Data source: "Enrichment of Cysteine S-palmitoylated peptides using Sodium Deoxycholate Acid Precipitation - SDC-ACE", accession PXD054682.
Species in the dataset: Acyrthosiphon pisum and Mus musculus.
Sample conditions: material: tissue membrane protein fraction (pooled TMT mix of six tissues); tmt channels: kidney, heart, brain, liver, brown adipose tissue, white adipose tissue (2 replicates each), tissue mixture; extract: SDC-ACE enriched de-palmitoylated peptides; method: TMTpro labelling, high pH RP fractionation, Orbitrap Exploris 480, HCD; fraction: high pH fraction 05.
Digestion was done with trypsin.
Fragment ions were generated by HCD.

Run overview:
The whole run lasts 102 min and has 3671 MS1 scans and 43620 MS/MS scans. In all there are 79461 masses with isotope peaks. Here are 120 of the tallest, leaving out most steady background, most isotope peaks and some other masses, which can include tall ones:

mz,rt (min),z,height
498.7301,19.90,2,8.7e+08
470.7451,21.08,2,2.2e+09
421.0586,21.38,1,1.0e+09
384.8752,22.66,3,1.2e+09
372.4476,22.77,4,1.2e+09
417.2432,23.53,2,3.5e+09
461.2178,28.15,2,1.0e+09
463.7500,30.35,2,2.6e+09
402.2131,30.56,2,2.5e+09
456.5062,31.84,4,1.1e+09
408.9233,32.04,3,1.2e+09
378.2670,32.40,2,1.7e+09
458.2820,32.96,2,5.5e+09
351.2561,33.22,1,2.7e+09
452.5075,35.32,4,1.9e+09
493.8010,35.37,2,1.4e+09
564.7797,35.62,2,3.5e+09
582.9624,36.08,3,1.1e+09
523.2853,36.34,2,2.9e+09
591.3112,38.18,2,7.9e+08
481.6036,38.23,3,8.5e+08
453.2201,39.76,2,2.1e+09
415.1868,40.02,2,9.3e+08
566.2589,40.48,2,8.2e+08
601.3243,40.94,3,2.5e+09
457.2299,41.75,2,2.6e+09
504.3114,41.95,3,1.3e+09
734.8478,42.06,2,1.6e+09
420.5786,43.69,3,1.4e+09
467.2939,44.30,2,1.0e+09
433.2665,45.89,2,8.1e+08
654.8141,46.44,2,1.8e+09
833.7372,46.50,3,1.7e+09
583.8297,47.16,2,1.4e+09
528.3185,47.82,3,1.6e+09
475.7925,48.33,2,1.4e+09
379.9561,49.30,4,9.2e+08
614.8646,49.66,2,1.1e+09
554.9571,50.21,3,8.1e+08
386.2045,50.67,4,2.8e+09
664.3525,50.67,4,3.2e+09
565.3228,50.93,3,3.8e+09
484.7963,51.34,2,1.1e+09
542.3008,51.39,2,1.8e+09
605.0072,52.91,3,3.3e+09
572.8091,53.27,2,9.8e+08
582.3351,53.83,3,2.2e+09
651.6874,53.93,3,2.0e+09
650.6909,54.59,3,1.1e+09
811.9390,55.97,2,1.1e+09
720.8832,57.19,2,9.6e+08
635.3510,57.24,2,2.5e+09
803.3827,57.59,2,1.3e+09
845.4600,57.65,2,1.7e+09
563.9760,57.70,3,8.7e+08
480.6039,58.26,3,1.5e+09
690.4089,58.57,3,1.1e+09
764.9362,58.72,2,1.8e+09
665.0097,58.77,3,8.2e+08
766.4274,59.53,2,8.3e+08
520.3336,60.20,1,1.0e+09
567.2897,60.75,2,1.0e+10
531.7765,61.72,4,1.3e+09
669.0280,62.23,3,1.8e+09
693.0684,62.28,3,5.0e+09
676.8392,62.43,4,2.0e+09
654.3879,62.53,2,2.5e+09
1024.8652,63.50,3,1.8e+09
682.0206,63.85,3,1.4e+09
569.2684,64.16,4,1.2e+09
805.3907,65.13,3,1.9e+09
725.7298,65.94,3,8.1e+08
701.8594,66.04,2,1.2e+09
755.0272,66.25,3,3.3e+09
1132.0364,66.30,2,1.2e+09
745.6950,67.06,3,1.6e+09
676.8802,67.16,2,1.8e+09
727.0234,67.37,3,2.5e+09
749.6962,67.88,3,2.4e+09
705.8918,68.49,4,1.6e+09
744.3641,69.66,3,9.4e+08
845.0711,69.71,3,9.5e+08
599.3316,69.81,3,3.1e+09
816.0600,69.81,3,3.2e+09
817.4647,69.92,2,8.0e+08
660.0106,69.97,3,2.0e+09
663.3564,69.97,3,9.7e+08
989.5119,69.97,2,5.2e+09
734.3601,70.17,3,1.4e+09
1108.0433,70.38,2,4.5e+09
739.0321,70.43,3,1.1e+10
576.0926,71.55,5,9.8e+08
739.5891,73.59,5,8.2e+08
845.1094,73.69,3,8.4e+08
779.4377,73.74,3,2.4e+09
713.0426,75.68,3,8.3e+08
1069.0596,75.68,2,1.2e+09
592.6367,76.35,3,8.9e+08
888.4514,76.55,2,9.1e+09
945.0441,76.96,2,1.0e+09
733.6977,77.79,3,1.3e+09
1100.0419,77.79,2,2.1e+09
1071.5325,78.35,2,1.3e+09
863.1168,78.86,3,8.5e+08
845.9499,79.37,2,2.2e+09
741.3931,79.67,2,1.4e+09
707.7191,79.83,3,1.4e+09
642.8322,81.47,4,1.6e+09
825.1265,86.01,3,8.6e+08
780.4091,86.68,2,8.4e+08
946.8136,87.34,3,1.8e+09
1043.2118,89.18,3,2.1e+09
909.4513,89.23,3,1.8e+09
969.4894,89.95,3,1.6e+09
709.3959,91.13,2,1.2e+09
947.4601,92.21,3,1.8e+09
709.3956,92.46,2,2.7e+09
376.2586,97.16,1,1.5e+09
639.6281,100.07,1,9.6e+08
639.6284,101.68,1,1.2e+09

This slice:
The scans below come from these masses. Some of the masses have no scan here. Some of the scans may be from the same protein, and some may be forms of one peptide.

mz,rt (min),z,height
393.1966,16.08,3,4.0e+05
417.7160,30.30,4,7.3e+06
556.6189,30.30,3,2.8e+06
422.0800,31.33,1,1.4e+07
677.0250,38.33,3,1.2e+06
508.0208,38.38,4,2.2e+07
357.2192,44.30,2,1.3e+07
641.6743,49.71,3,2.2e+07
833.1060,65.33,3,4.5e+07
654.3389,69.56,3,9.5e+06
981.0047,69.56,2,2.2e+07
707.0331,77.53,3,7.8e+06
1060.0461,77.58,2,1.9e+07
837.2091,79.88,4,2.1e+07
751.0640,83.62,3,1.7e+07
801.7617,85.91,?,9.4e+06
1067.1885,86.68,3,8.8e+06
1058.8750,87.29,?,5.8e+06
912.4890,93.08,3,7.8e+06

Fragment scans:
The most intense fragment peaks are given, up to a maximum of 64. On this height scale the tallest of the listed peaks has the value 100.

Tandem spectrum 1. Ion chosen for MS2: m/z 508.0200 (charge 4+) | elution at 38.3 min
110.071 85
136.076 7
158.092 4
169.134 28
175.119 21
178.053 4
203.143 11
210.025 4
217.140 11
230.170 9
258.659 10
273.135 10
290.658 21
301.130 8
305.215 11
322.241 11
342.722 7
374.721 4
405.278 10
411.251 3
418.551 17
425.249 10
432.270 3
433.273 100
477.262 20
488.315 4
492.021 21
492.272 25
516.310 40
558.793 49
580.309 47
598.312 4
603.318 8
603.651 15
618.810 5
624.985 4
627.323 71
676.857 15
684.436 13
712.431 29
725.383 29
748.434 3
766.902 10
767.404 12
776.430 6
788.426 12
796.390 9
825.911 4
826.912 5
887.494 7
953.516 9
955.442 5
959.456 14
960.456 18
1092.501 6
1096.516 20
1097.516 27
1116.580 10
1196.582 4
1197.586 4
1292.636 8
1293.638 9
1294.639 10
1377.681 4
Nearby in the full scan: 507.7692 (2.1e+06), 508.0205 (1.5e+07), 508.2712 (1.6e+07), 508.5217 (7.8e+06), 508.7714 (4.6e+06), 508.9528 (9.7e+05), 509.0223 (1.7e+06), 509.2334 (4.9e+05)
Candidate: [+304.2071]-QM[+15.9949]PVHYGC[+57.0215]K[+304.2071]ER - very high
Source protein: 2-oxoisovalerate dehydrogenase subunit alpha (Bckdha, Q3U3J1)
Annotated peaks:
- 110.071: Imm-H
- 136.076: Imm-Y
- 158.092: y1-NH3+
- 175.119: y1+
- 273.135: internal HY-CO
- 301.130: internal HY
- 305.215: cleaved tag
- 405.278: a1+
- 418.551: y7+++
- 433.273: b1+
- 477.262: y5++
- 492.021: precursor-CH4SO++++
- 492.272: precursor-CH4SO++++ iso1
- 516.310: b2-CH4SO+
- 558.793: y6++
- 580.309: b2+
- 618.810: y7-NH3++
- 627.323: y7++
- 676.857: y8++
- 712.431: b4-CH4SO+
- 725.383: y9++
- 748.434: a4+
- 776.430: b4+
- 953.516: y5+
- 1116.580: y6+

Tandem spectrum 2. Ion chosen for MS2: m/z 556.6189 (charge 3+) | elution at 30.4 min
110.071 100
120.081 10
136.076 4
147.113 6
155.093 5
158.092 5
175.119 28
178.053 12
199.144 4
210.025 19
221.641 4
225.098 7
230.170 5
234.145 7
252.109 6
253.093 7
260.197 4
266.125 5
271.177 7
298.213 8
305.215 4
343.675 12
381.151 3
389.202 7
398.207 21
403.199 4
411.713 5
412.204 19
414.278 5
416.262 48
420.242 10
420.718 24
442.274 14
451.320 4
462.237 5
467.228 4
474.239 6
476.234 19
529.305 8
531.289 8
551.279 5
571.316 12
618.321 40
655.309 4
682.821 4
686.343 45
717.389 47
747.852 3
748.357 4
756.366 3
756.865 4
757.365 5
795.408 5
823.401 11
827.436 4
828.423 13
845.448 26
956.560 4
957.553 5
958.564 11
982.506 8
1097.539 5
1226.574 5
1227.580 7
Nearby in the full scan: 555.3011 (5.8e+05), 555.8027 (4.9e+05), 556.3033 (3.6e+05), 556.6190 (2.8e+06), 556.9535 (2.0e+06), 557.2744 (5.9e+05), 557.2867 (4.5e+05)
Candidate: [+304.2071]-HEDHQVSDGALR - very high
Source protein: E3 ubiquitin-protein ligase HECTD1 (Hectd1, Q69ZR2)
Annotated peaks:
- 110.071: Imm-H
- 158.092: y1-NH3+
- 175.119: y1+
- 221.641: b1++
- 225.098: internal DH-CO
- 253.093: internal DH
- 266.125: internal HQ
- 271.177: y2-NH3+
- 305.215: cleaved tag
- 343.675: b3++
- 381.151: internal DHQ
- 403.199: b4-H2O++
- 412.204: b4++
- 414.278: a1+
- 416.262: y4+
- 442.274: b1+
- 467.228: b5-H2O++
- 476.234: b5++
- 531.289: y5+
- 571.316: b2+
- 618.321: y6+
- 655.309: b9++
- 686.343: b3+
- 717.389: y7+
- 795.408: a4+
- 823.401: b4+
- 827.436: y8-H2O+
- 828.423: y8-NH3+
- 845.448: y8+
- 982.506: y9+
- 1097.539: y10+
- 1226.574: y11+
- 1227.580: y11+ iso1

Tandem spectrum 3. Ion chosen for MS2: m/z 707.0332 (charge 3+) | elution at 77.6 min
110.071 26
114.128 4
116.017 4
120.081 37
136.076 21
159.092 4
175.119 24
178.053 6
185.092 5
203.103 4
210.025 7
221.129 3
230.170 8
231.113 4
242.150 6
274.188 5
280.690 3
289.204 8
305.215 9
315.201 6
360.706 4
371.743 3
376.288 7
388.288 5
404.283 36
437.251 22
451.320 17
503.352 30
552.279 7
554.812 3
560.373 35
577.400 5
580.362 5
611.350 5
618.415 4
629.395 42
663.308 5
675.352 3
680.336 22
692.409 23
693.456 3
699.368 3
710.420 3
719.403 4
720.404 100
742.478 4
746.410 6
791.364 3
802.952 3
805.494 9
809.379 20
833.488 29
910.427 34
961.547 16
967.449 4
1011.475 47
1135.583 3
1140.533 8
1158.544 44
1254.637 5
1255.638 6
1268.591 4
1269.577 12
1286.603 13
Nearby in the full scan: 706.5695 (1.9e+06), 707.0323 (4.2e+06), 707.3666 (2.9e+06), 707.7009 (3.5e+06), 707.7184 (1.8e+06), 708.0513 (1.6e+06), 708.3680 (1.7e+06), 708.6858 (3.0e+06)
Candidate: [+304.2071]-VVGC[+57.0215]IQFTTEQDYVR - very high
Source protein: Leucine-rich repeat and fibronectin type-III domain-containing protein 5 (Lrfn5, Q8BXA0)
Annotated peaks:
- 120.081: Imm-F
- 136.076: Imm-Y
- 175.119: y1+
- 185.092: internal TT-H2O
- 203.103: internal TT
- 242.150: internal IQ
- 274.188: y2+
- 305.215: cleaved tag
- 376.288: a1+
- 404.283: b1+
- 437.251: y3+
- 503.352: b2+
- 552.279: y4+
- 560.373: b3+
- 663.308: y5-NH3+
- 680.336: y5+
- 692.409: a4+
- 720.404: b4+
- 791.364: y6-H2O+
- 805.494: a5+
- 809.379: y6+
- 833.488: b5+
- 910.427: y7+
- 961.547: b6+
- 1011.475: y8+
- 1140.533: y9-H2O+
- 1158.544: y9+
- 1268.591: y10-H2O+
- 1269.577: y10-NH3+
- 1286.603: y10+

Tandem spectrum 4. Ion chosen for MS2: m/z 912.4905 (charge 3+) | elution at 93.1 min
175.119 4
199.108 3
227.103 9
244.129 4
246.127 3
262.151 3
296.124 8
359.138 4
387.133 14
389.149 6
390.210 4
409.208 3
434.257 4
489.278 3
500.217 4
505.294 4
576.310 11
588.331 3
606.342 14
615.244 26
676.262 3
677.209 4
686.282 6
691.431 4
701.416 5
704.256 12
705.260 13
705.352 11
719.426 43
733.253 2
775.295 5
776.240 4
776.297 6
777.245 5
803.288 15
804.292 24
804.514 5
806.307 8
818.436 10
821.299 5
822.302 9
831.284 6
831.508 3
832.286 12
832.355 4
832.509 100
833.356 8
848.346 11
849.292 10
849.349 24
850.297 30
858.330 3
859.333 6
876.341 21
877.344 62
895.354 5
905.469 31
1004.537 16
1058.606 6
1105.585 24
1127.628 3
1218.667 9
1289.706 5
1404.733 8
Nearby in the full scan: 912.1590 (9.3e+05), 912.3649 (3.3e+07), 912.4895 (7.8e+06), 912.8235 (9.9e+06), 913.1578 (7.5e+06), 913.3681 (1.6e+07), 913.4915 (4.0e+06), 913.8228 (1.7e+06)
Candidate: [+304.2071]-EATLLPEC[+57.0215]IDALTVSLESVQSR - very high
Source protein: Nesprin-2 (Syne2, Q6ZWQ0)
Annotated peaks:
- 175.119: y1+
- 199.108: internal PE-CO
- 227.103: internal PE
- 262.151: y2+
- 387.133: internal PEC[+57.0215]
- 389.149: internal C[+57.0215]ID
- 390.210: y3+
- 434.257: b1+
- 489.278: y4+
- 500.217: internal LPEC[+57.0215]
- 505.294: b2+
- 576.310: y5+
- 588.331: b3-H2O+
- 606.342: b3+
- 615.244: internal PEC[+57.0215]ID
- 686.282: internal PEC[+57.0215]IDA
- 691.431: a4+
- 701.416: b4-H2O+
- 705.352: y6+
- 719.426: b4+
- 804.514: a5+
- 818.436: y7+
- 832.509: b5+
- 905.469: y8+
- 1004.537: y9+
- 1058.606: b7+
- 1105.585: y10+
- 1218.667: y11+
- 1289.706: y12+
- 1404.733: y13+

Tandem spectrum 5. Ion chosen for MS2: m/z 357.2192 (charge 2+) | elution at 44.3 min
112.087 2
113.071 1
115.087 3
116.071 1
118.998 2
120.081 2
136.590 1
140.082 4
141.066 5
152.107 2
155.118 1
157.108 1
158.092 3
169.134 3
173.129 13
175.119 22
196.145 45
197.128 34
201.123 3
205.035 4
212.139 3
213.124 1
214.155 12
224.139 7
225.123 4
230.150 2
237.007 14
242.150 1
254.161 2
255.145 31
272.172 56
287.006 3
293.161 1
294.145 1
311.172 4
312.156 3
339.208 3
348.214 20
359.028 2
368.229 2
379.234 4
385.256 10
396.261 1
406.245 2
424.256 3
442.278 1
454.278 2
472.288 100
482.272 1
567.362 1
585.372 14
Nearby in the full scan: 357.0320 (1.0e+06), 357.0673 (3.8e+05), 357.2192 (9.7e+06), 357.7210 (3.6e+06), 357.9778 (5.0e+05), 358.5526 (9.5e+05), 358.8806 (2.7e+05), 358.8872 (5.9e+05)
Candidate: IAGSLPR - high
Source protein: Nesprin-2 (Syne2, Q6ZWQ0)
Annotated peaks:
- 112.087: Imm-R-NH3
- 157.108: y1-H2O+
- 158.092: y1-NH3+
- 173.129: internal SL-CO
- 175.119: y1+
- 201.123: internal SL
- 214.155: a3+
- 224.139: b3-H2O+
- 242.150: b3+
- 254.161: y2-H2O+
- 255.145: y2-NH3+
- 272.172: y2+
- 311.172: b4-H2O+
- 348.214: precursor-H2O++
- 368.229: y3-NH3+
- 385.256: y3+
- 424.256: b5-H2O+
- 454.278: y4-H2O+
- 472.288: y4+

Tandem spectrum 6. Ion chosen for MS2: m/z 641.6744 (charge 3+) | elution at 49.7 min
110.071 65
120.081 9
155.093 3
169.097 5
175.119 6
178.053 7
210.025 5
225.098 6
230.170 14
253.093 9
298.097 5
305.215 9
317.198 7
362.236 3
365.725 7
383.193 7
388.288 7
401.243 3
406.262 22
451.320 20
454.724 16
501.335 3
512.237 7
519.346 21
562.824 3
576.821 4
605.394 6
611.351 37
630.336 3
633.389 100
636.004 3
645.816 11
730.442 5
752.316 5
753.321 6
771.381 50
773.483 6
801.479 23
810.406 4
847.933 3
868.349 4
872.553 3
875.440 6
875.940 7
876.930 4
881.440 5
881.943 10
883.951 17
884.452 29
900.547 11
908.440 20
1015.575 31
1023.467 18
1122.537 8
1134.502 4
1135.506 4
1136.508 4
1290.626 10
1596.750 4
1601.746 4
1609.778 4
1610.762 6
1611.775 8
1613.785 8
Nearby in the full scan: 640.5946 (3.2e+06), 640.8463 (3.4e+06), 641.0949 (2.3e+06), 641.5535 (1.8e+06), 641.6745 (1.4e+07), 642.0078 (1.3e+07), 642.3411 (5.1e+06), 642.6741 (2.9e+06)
Candidate: [+304.2071]-TINPAVDHC[+57.0215]C[+57.0215]K[+304.2071] - very high
Source protein: Afamin (Afm, O89020)
Annotated peaks:
- 110.071: Imm-H
- 169.097: internal PA
- 225.098: internal DH-CO
- 253.093: internal DH
- 298.097: internal HC[+57.0215]
- 305.215: cleaved tag
- 383.193: internal PAVD
- 406.262: b1+
- 451.320: y1+
- 454.724: y4++
- 501.335: b2-H2O+
- 512.237: y5++
- 519.346: b2+
- 576.821: b8++
- 605.394: a3+
- 611.351: y2+
- 633.389: b3+
- 636.004: precursor-NH3+++
- 645.816: y8++
- 730.442: b4+
- 771.381: y3+
- 773.483: a5+
- 801.479: b5+
- 872.553: a6+
- 900.547: b6+
- 908.440: y4+
- 1015.575: b7+
- 1023.467: y5+
- 1122.537: y6+
- 1290.626: y8+

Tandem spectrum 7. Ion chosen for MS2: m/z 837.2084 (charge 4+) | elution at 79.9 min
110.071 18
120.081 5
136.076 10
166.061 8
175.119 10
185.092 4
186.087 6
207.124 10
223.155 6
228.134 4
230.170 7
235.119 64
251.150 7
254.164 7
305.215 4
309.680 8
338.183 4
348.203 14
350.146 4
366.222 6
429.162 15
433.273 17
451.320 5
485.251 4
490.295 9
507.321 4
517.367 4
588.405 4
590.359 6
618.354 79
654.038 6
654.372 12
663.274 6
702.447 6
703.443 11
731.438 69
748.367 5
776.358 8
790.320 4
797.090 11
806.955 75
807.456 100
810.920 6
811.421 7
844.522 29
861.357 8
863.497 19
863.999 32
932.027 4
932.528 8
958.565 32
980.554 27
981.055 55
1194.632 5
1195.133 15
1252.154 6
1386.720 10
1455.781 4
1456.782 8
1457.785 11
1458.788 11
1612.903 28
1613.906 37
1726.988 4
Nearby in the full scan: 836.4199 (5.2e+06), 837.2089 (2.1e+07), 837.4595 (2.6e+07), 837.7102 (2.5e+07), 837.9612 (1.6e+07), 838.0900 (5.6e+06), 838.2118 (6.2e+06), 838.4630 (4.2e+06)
Candidate: [+304.2071]-QGQIINPSEDPHLPQEEVLK[+304.2071]FYR - very high
Source protein: 2-oxoisovalerate dehydrogenase subunit alpha (Bckdha, Q3U3J1)
Annotated peaks:
- 110.071: Imm-H
- 120.081: Imm-F
- 136.076: Imm-Y
- 175.119: y1+
- 185.092: internal PS
- 186.087: internal GQ
- 207.124: internal PH-CO
- 223.155: internal HL-CO
- 228.134: internal IN
- 235.119: internal PH
- 251.150: internal HL
- 305.215: cleaved tag
- 338.183: y2+
- 348.203: internal PHL
- 350.146: internal DPH
- 429.162: internal PSED
- 433.273: b1+
- 485.251: y3+
- 490.295: b2+
- 590.359: a3+
- 618.354: b3+
- 654.038: y13+++
- 654.372: y13+++ iso1
- 663.274: internal PSEDPH
- 703.443: a4+
- 731.438: b4+
- 806.955: y10++
- 807.456: y10++ iso1
- 810.920: b12++
- 811.421: b12++ iso1
- 844.522: b5+
- 863.497: y11++
- 863.999: y11++ iso1
- 932.027: y12++
- 932.528: y12++ iso1
- 958.565: b6+
- 980.554: y13++
- 981.055: y13++ iso1
- 1194.632: y17++
- 1386.720: b10+
- 1612.903: y10+
- 1613.906: y10+ iso1

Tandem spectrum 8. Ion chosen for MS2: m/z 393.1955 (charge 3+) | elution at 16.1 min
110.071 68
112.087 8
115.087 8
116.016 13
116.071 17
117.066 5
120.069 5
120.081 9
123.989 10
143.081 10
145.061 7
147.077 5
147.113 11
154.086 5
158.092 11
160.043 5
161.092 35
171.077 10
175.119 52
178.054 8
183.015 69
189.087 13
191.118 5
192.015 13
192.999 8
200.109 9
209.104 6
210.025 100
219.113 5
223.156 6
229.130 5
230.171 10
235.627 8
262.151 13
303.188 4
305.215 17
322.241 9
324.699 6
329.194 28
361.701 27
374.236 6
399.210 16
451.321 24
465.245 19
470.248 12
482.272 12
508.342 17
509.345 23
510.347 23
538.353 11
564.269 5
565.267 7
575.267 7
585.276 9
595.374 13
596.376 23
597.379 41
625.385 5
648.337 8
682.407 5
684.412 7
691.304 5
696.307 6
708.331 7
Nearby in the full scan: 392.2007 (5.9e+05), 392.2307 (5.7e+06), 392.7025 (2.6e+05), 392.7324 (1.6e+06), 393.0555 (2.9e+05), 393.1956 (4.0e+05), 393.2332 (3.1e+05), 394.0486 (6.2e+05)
Candidate: [+304.2071]-C[+57.0215]QDAHSR - very high
Source protein: Nesprin-2 (Syne2, Q6ZWQ0)
Annotated peaks:
- 110.071: Imm-H
- 112.087: Imm-R-NH3
- 158.092: y1-NH3+
- 175.119: y1+
- 200.109: y3++
- 235.627: y4++
- 262.151: y2+
- 305.215: cleaved tag
- 399.210: y3+
- 465.245: b1+
- 470.248: y4+
- 585.276: y5+
- 691.304: b3-NH3+
- 696.307: y6-NH3+
- 708.331: b3+

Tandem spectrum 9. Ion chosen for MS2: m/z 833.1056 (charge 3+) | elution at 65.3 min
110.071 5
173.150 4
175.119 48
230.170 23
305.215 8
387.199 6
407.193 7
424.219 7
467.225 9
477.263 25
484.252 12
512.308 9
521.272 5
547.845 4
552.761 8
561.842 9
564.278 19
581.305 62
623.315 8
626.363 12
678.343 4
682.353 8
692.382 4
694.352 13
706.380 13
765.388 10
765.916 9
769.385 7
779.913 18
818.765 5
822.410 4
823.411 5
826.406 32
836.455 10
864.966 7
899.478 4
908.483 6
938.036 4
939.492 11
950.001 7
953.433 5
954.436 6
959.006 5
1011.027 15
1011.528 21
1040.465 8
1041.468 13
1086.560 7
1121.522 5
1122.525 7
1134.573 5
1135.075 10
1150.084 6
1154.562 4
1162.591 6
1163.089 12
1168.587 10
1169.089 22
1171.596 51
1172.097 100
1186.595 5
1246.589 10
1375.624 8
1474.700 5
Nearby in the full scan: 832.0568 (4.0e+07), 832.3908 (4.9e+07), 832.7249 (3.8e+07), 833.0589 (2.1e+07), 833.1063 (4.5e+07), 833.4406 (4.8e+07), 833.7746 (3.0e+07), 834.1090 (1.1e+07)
Candidate: [+304.2071]-GDGGK[+304.2071]VEC[+57.0215]FIGSTPPPDR - very high
Source protein: Kin of IRRE-like protein 1 (Kirrel1, Q80W68)
Annotated peaks:
- 175.119: y1+
- 305.215: cleaved tag
- 387.199: y3+
- 407.193: internal PPPD
- 467.225: y4-NH3+
- 477.263: b2+
- 484.252: y4+
- 512.308: b5++
- 561.842: b6++
- 564.278: y5-NH3+
- 581.305: y5+
- 626.363: b7++
- 682.353: y6+
- 706.380: b8++
- 769.385: y7+
- 779.913: b9++
- 826.406: y8+
- 836.455: b10++
- 864.966: b11++
- 899.478: b12-H2O++
- 908.483: b12++
- 939.492: y9+
- 950.001: b13-H2O++
- 959.006: b13++
- 1011.027: y16++
- 1011.528: y16++ iso1
- 1086.560: y10+
- 1246.589: y11+
- 1375.624: y12+
- 1474.700: y13+

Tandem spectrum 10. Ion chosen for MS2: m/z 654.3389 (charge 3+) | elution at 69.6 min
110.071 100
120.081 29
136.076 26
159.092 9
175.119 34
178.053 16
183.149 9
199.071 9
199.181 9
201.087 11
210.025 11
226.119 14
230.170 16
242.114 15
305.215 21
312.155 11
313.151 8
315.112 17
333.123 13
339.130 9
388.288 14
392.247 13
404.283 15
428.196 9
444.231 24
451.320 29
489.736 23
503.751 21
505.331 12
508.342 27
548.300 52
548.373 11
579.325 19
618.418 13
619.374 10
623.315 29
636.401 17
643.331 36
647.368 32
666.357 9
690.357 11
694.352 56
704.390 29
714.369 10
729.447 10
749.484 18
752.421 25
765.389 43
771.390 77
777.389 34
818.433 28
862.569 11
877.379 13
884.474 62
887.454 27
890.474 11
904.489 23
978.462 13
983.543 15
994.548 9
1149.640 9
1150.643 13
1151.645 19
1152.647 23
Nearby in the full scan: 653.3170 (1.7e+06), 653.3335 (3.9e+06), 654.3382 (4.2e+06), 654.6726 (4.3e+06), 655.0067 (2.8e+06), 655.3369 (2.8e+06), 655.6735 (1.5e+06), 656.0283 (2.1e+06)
Candidate: [+304.2071]-AGDVGNC[+57.0215]VLGAPQWGR - very high
Source protein: Raftlin (Rftn1, Q6A0D4)
Annotated peaks:
- 159.092: Imm-W
- 175.119: y1+
- 226.119: internal GAP
- 305.215: cleaved tag
- 548.300: b3+
- 619.374: a4+
- 643.331: y5+
- 647.368: b4+
- 704.390: b5+
- 714.369: y6+
- 771.390: y7+
- 818.433: b6+
- 884.474: y8+
- 978.462: b7+
- 983.543: y9+

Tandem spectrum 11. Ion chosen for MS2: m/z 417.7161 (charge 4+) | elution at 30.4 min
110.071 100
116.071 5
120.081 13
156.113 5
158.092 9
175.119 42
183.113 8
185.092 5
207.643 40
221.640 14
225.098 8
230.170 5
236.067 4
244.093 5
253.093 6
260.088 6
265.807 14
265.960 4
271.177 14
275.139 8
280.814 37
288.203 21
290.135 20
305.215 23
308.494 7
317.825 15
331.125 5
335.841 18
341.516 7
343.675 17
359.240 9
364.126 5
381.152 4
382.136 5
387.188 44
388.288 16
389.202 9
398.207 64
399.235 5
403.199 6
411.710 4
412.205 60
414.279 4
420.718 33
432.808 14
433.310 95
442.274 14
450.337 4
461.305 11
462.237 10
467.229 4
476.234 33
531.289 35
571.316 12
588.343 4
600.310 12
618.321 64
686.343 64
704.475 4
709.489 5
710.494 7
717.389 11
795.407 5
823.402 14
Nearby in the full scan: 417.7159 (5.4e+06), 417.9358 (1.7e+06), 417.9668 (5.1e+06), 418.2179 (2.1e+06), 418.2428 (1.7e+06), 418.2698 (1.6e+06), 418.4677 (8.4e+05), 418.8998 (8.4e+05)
The same neutral mass as scan 2, in a different charge state and at about the same time. Recurring here: that scan's b3++, b4+, b4++, b5++, y1+, y5+, y6+ and y7+.
Candidate: [+304.2071]-HEDHQVSDGALR - very high
Source protein: E3 ubiquitin-protein ligase HECTD1 (Hectd1, Q69ZR2)
Annotated peaks:
- 110.071: Imm-H
- 158.092: y1-NH3+
- 175.119: y1+
- 221.640: b1++
- 225.098: internal DH-CO
- 244.093: internal DGA
- 253.093: internal DH
- 260.088: internal SDG
- 271.177: y2-NH3+
- 275.139: b4+++
- 288.203: y2+
- 305.215: cleaved tag
- 317.825: b5+++
- 331.125: internal SDGA
- 343.675: b3++
- 359.240: y3+
- 364.126: internal EDH-H2O
- 381.152: internal DHQ
- 382.136: internal EDH
- 399.235: y4-NH3+
- 403.199: b4-H2O++
- 412.205: b4++
- 414.279: a1+
- 442.274: b1+
- 467.229: b5-H2O++
- 476.234: b5++
- 531.289: y5+
- 571.316: b2+
- 600.310: y6-H2O+
- 618.321: y6+
- 686.343: b3+
- 717.389: y7+
- 795.407: a4+
- 823.402: b4+

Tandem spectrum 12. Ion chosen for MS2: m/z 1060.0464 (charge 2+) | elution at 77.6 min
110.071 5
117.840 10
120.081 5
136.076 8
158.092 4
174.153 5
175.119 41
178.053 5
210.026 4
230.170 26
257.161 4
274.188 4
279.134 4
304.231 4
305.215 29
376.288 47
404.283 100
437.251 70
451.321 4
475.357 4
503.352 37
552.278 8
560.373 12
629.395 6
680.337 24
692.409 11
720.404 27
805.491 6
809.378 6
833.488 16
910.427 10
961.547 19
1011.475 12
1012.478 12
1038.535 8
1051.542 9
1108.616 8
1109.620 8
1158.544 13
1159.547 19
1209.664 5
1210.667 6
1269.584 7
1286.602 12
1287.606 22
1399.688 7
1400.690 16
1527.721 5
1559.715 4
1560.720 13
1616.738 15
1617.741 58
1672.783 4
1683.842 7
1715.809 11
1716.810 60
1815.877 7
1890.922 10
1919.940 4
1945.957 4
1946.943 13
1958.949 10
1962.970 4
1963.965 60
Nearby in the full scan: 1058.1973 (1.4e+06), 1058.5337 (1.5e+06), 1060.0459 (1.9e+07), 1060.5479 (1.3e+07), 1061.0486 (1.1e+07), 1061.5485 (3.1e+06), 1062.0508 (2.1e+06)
The same neutral mass as scan 3, at another charge and at about the same time. The peaks in common include scan 3's y3+, y4+, y5+, y6+, y7+, y8+, y9+ and y10+.
Candidate: [+304.2071]-VVGC[+57.0215]IQFTTEQDYVR - very high
Source protein: Leucine-rich repeat and fibronectin type-III domain-containing protein 5 (Lrfn5, Q8BXA0)
Annotated peaks:
- 120.081: Imm-F
- 136.076: Imm-Y
- 158.092: y1-NH3+
- 175.119: y1+
- 257.161: y2-NH3+
- 274.188: y2+
- 305.215: cleaved tag
- 376.288: a1+
- 404.283: b1+
- 437.251: y3+
- 475.357: a2+
- 503.352: b2+
- 552.278: y4+
- 560.373: b3+
- 680.337: y5+
- 692.409: a4+
- 720.404: b4+
- 805.491: a5+
- 809.378: y6+
- 833.488: b5+
- 910.427: y7+
- 961.547: b6+
- 1011.475: y8+
- 1012.478: y8+ iso1
- 1108.616: b7+
- 1109.620: b7+ iso1
- 1158.544: y9+
- 1159.547: y9+ iso1
- 1209.664: b8+
- 1210.667: b8+ iso1
- 1269.584: y10-NH3+
- 1286.602: y10+
- 1399.688: y11+
- 1559.715: y12+
- 1616.738: y13+
- 1715.809: y14+

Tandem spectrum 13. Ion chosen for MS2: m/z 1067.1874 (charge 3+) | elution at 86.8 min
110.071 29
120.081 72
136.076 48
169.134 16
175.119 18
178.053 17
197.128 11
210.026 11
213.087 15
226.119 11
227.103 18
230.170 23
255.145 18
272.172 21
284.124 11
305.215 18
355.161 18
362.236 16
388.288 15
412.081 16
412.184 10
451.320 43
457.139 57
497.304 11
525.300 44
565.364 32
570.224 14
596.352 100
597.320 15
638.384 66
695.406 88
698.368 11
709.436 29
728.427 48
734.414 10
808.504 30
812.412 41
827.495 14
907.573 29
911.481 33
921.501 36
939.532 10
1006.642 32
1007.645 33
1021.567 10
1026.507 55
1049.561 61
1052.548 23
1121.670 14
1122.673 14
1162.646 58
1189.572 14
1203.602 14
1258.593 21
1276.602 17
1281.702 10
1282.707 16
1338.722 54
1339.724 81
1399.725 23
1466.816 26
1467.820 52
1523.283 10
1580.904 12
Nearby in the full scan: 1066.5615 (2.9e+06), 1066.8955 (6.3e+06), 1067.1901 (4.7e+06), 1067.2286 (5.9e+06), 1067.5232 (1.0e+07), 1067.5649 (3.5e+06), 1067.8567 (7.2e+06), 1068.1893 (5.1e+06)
Candidate: [+304.2071]-YETNVDYSFFTEPVSC[+57.0215]EVYNK[+304.2071] - very high
Source protein: Kin of IRRE-like protein 1 (Kirrel1, Q80W68)
Annotated peaks:
- 120.081: Imm-F
- 136.076: Imm-Y
- 305.215: cleaved tag
- 451.320: y1+
- 565.364: y2+
- 597.320: b2+
- 698.368: b3+
- 728.427: y3+
- 812.412: b4+
- 827.495: y4+
- 911.481: b5+
- 1026.507: b6+
- 1189.572: b7+
- 1203.602: y7+
- 1258.593: b8-H2O+
- 1276.602: b8+
- 1399.725: y9+

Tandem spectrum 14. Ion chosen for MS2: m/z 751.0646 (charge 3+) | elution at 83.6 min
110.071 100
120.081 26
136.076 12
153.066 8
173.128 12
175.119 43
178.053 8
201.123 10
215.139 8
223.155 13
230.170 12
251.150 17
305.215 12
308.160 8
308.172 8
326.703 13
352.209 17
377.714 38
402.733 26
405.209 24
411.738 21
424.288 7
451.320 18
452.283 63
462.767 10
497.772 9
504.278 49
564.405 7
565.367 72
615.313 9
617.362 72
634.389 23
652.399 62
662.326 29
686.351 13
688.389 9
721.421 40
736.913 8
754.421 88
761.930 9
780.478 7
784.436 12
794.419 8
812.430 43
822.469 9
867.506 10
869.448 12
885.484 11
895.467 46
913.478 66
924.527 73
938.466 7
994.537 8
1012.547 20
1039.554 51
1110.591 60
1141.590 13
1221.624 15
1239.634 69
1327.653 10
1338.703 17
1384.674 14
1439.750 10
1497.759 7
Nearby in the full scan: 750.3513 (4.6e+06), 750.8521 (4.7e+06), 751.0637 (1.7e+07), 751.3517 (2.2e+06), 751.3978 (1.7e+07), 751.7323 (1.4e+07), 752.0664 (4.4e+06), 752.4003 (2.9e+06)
Candidate: [+304.2071]-FLSC[+57.0215]TVEADGIHLVTER - very high
Source protein: Protein-associating with the carboxyl-terminal domain of ezrin (Scyl3, Q9DBQ7)
Annotated peaks:
- 110.071: Imm-H
- 120.081: Imm-F
- 173.128: internal LS-CO
- 175.119: y1+
- 201.123: internal LS
- 223.155: internal IH-CO
- 251.150: internal IH
- 305.215: cleaved tag
- 308.172: internal GIH
- 377.714: y6++
- 405.209: y3+
- 424.288: a1+
- 452.283: b1+
- 462.767: y8++
- 504.278: y4+
- 565.367: b2+
- 617.362: y5+
- 634.389: b3-H2O+
- 652.399: b3+
- 754.421: y6+
- 784.436: a4+
- 794.419: b4-H2O+
- 812.430: b4+
- 867.506: y7+
- 885.484: a5+
- 895.467: b5-H2O+
- 913.478: b5+
- 924.527: y8+
- 994.537: b6-H2O+
- 1012.547: b6+
- 1039.554: y9+
- 1110.591: y10+
- 1141.590: b7+
- 1221.624: y11-H2O+
- 1239.634: y11+
- 1327.653: b9+
- 1338.703: y12+
- 1384.674: b10+
- 1439.750: y13+
- 1497.759: b11+

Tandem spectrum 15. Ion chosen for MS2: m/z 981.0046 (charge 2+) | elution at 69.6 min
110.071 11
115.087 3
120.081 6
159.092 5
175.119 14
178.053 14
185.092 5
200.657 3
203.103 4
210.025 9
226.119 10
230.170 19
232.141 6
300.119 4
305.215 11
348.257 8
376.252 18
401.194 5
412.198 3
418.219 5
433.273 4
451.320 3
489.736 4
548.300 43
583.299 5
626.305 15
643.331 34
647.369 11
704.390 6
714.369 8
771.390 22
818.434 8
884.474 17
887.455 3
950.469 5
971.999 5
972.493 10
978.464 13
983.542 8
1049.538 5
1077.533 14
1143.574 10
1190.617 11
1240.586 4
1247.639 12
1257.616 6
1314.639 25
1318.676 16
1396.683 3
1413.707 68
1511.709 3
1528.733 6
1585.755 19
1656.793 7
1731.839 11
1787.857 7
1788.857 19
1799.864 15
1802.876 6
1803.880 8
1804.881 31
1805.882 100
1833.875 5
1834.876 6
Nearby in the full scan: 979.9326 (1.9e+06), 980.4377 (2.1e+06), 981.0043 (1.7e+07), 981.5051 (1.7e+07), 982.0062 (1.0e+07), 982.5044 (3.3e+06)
Same neutral mass as scan 10, at another charge and at about the same time. Shared peaks include that scan's b6+, b7+, y1+, y5+, y6+, y7+, y8+ and y9+.
Candidate: [+304.2071]-AGDVGNC[+57.0215]VLGAPQWGR - very high
Source protein: Raftlin (Rftn1, Q6A0D4)
Annotated peaks:
- 159.092: Imm-W
- 175.119: y1+
- 226.119: internal PQ
- 232.141: y2+
- 305.215: cleaved tag
- 348.257: a1+
- 376.252: b1+
- 401.194: y3-NH3+
- 412.198: internal PQW
- 418.219: y3+
- 433.273: b2+
- 548.300: b3+
- 626.305: y5-NH3+
- 643.331: y5+
- 647.369: b4+
- 704.390: b5+
- 714.369: y6+
- 771.390: y7+
- 818.434: b6+
- 884.474: y8+
- 950.469: a7+
- 971.999: precursor-H2O++
- 972.493: precursor-NH3++
- 978.464: b7+
- 983.542: y9+
- 1049.538: a8+
- 1077.533: b8+
- 1143.574: y10+
- 1190.617: b9+
- 1240.586: y11-NH3+
- 1247.639: b10+
- 1257.616: y11+
- 1314.639: y12+
- 1318.676: b11+
- 1396.683: y13-NH3+
- 1413.707: y13+
- 1511.709: y14-NH3+
- 1528.733: y14+
- 1585.755: y15+

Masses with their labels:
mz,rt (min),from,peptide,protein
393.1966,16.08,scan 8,[+304.2071]-C[+57.0215]QDAHSR,Syne2
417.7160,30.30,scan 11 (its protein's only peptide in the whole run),[+304.2071]-HEDHQVSDGALR,Hectd1 (rests on one peptide)
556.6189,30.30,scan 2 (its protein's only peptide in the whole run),[+304.2071]-HEDHQVSDGALR,Hectd1 (rests on one peptide)
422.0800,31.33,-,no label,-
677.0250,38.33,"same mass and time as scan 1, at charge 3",[+304.2071]-QM[+15.9949]PVHYGC[+57.0215]K[+304.2071]ER,Bckdha
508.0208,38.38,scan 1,[+304.2071]-QM[+15.9949]PVHYGC[+57.0215]K[+304.2071]ER,Bckdha
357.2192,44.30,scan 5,IAGSLPR,Syne2
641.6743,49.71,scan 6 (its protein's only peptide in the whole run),[+304.2071]-TINPAVDHC[+57.0215]C[+57.0215]K[+304.2071],Afm (rests on one peptide)
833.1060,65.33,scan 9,[+304.2071]-GDGGK[+304.2071]VEC[+57.0215]FIGSTPPPDR,Kirrel1
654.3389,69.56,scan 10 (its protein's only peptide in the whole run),[+304.2071]-AGDVGNC[+57.0215]VLGAPQWGR,Rftn1 (rests on one peptide)
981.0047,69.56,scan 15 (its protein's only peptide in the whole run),[+304.2071]-AGDVGNC[+57.0215]VLGAPQWGR,Rftn1 (rests on one peptide)
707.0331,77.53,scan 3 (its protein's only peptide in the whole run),[+304.2071]-VVGC[+57.0215]IQFTTEQDYVR,Lrfn5 (rests on one peptide)
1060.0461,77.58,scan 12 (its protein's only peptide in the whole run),[+304.2071]-VVGC[+57.0215]IQFTTEQDYVR,Lrfn5 (rests on one peptide)
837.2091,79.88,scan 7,[+304.2071]-QGQIINPSEDPHLPQEEVLK[+304.2071]FYR,Bckdha
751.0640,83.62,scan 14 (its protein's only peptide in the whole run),[+304.2071]-FLSC[+57.0215]TVEADGIHLVTER,Scyl3 (rests on one peptide)
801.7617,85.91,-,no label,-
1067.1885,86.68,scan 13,[+304.2071]-YETNVDYSFFTEPVSC[+57.0215]EVYNK[+304.2071],Kirrel1
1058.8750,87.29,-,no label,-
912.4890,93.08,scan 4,[+304.2071]-EATLLPEC[+57.0215]IDALTVSLESVQSR,Syne2

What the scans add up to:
- Scans 1 and 7: 2 peptides of 2-oxoisovalerate dehydrogenase subunit alpha (Bckdha, Q3U3J1). These scans cover residues 86-108 and 191-201 of its 446 residues.
- Scans 4, 5 and 8: 3 peptides of Nesprin-2 (Syne2, Q6ZWQ0). These scans cover residues 1480-1486, 4586-4607 and 5345-5351 of its 6874 residues.
- Scans 9 and 13: 2 peptides of Kin of IRRE-like protein 1 (Kirrel1, Q80W68). These scans cover residues 304-324 and 438-455 of its 789 residues.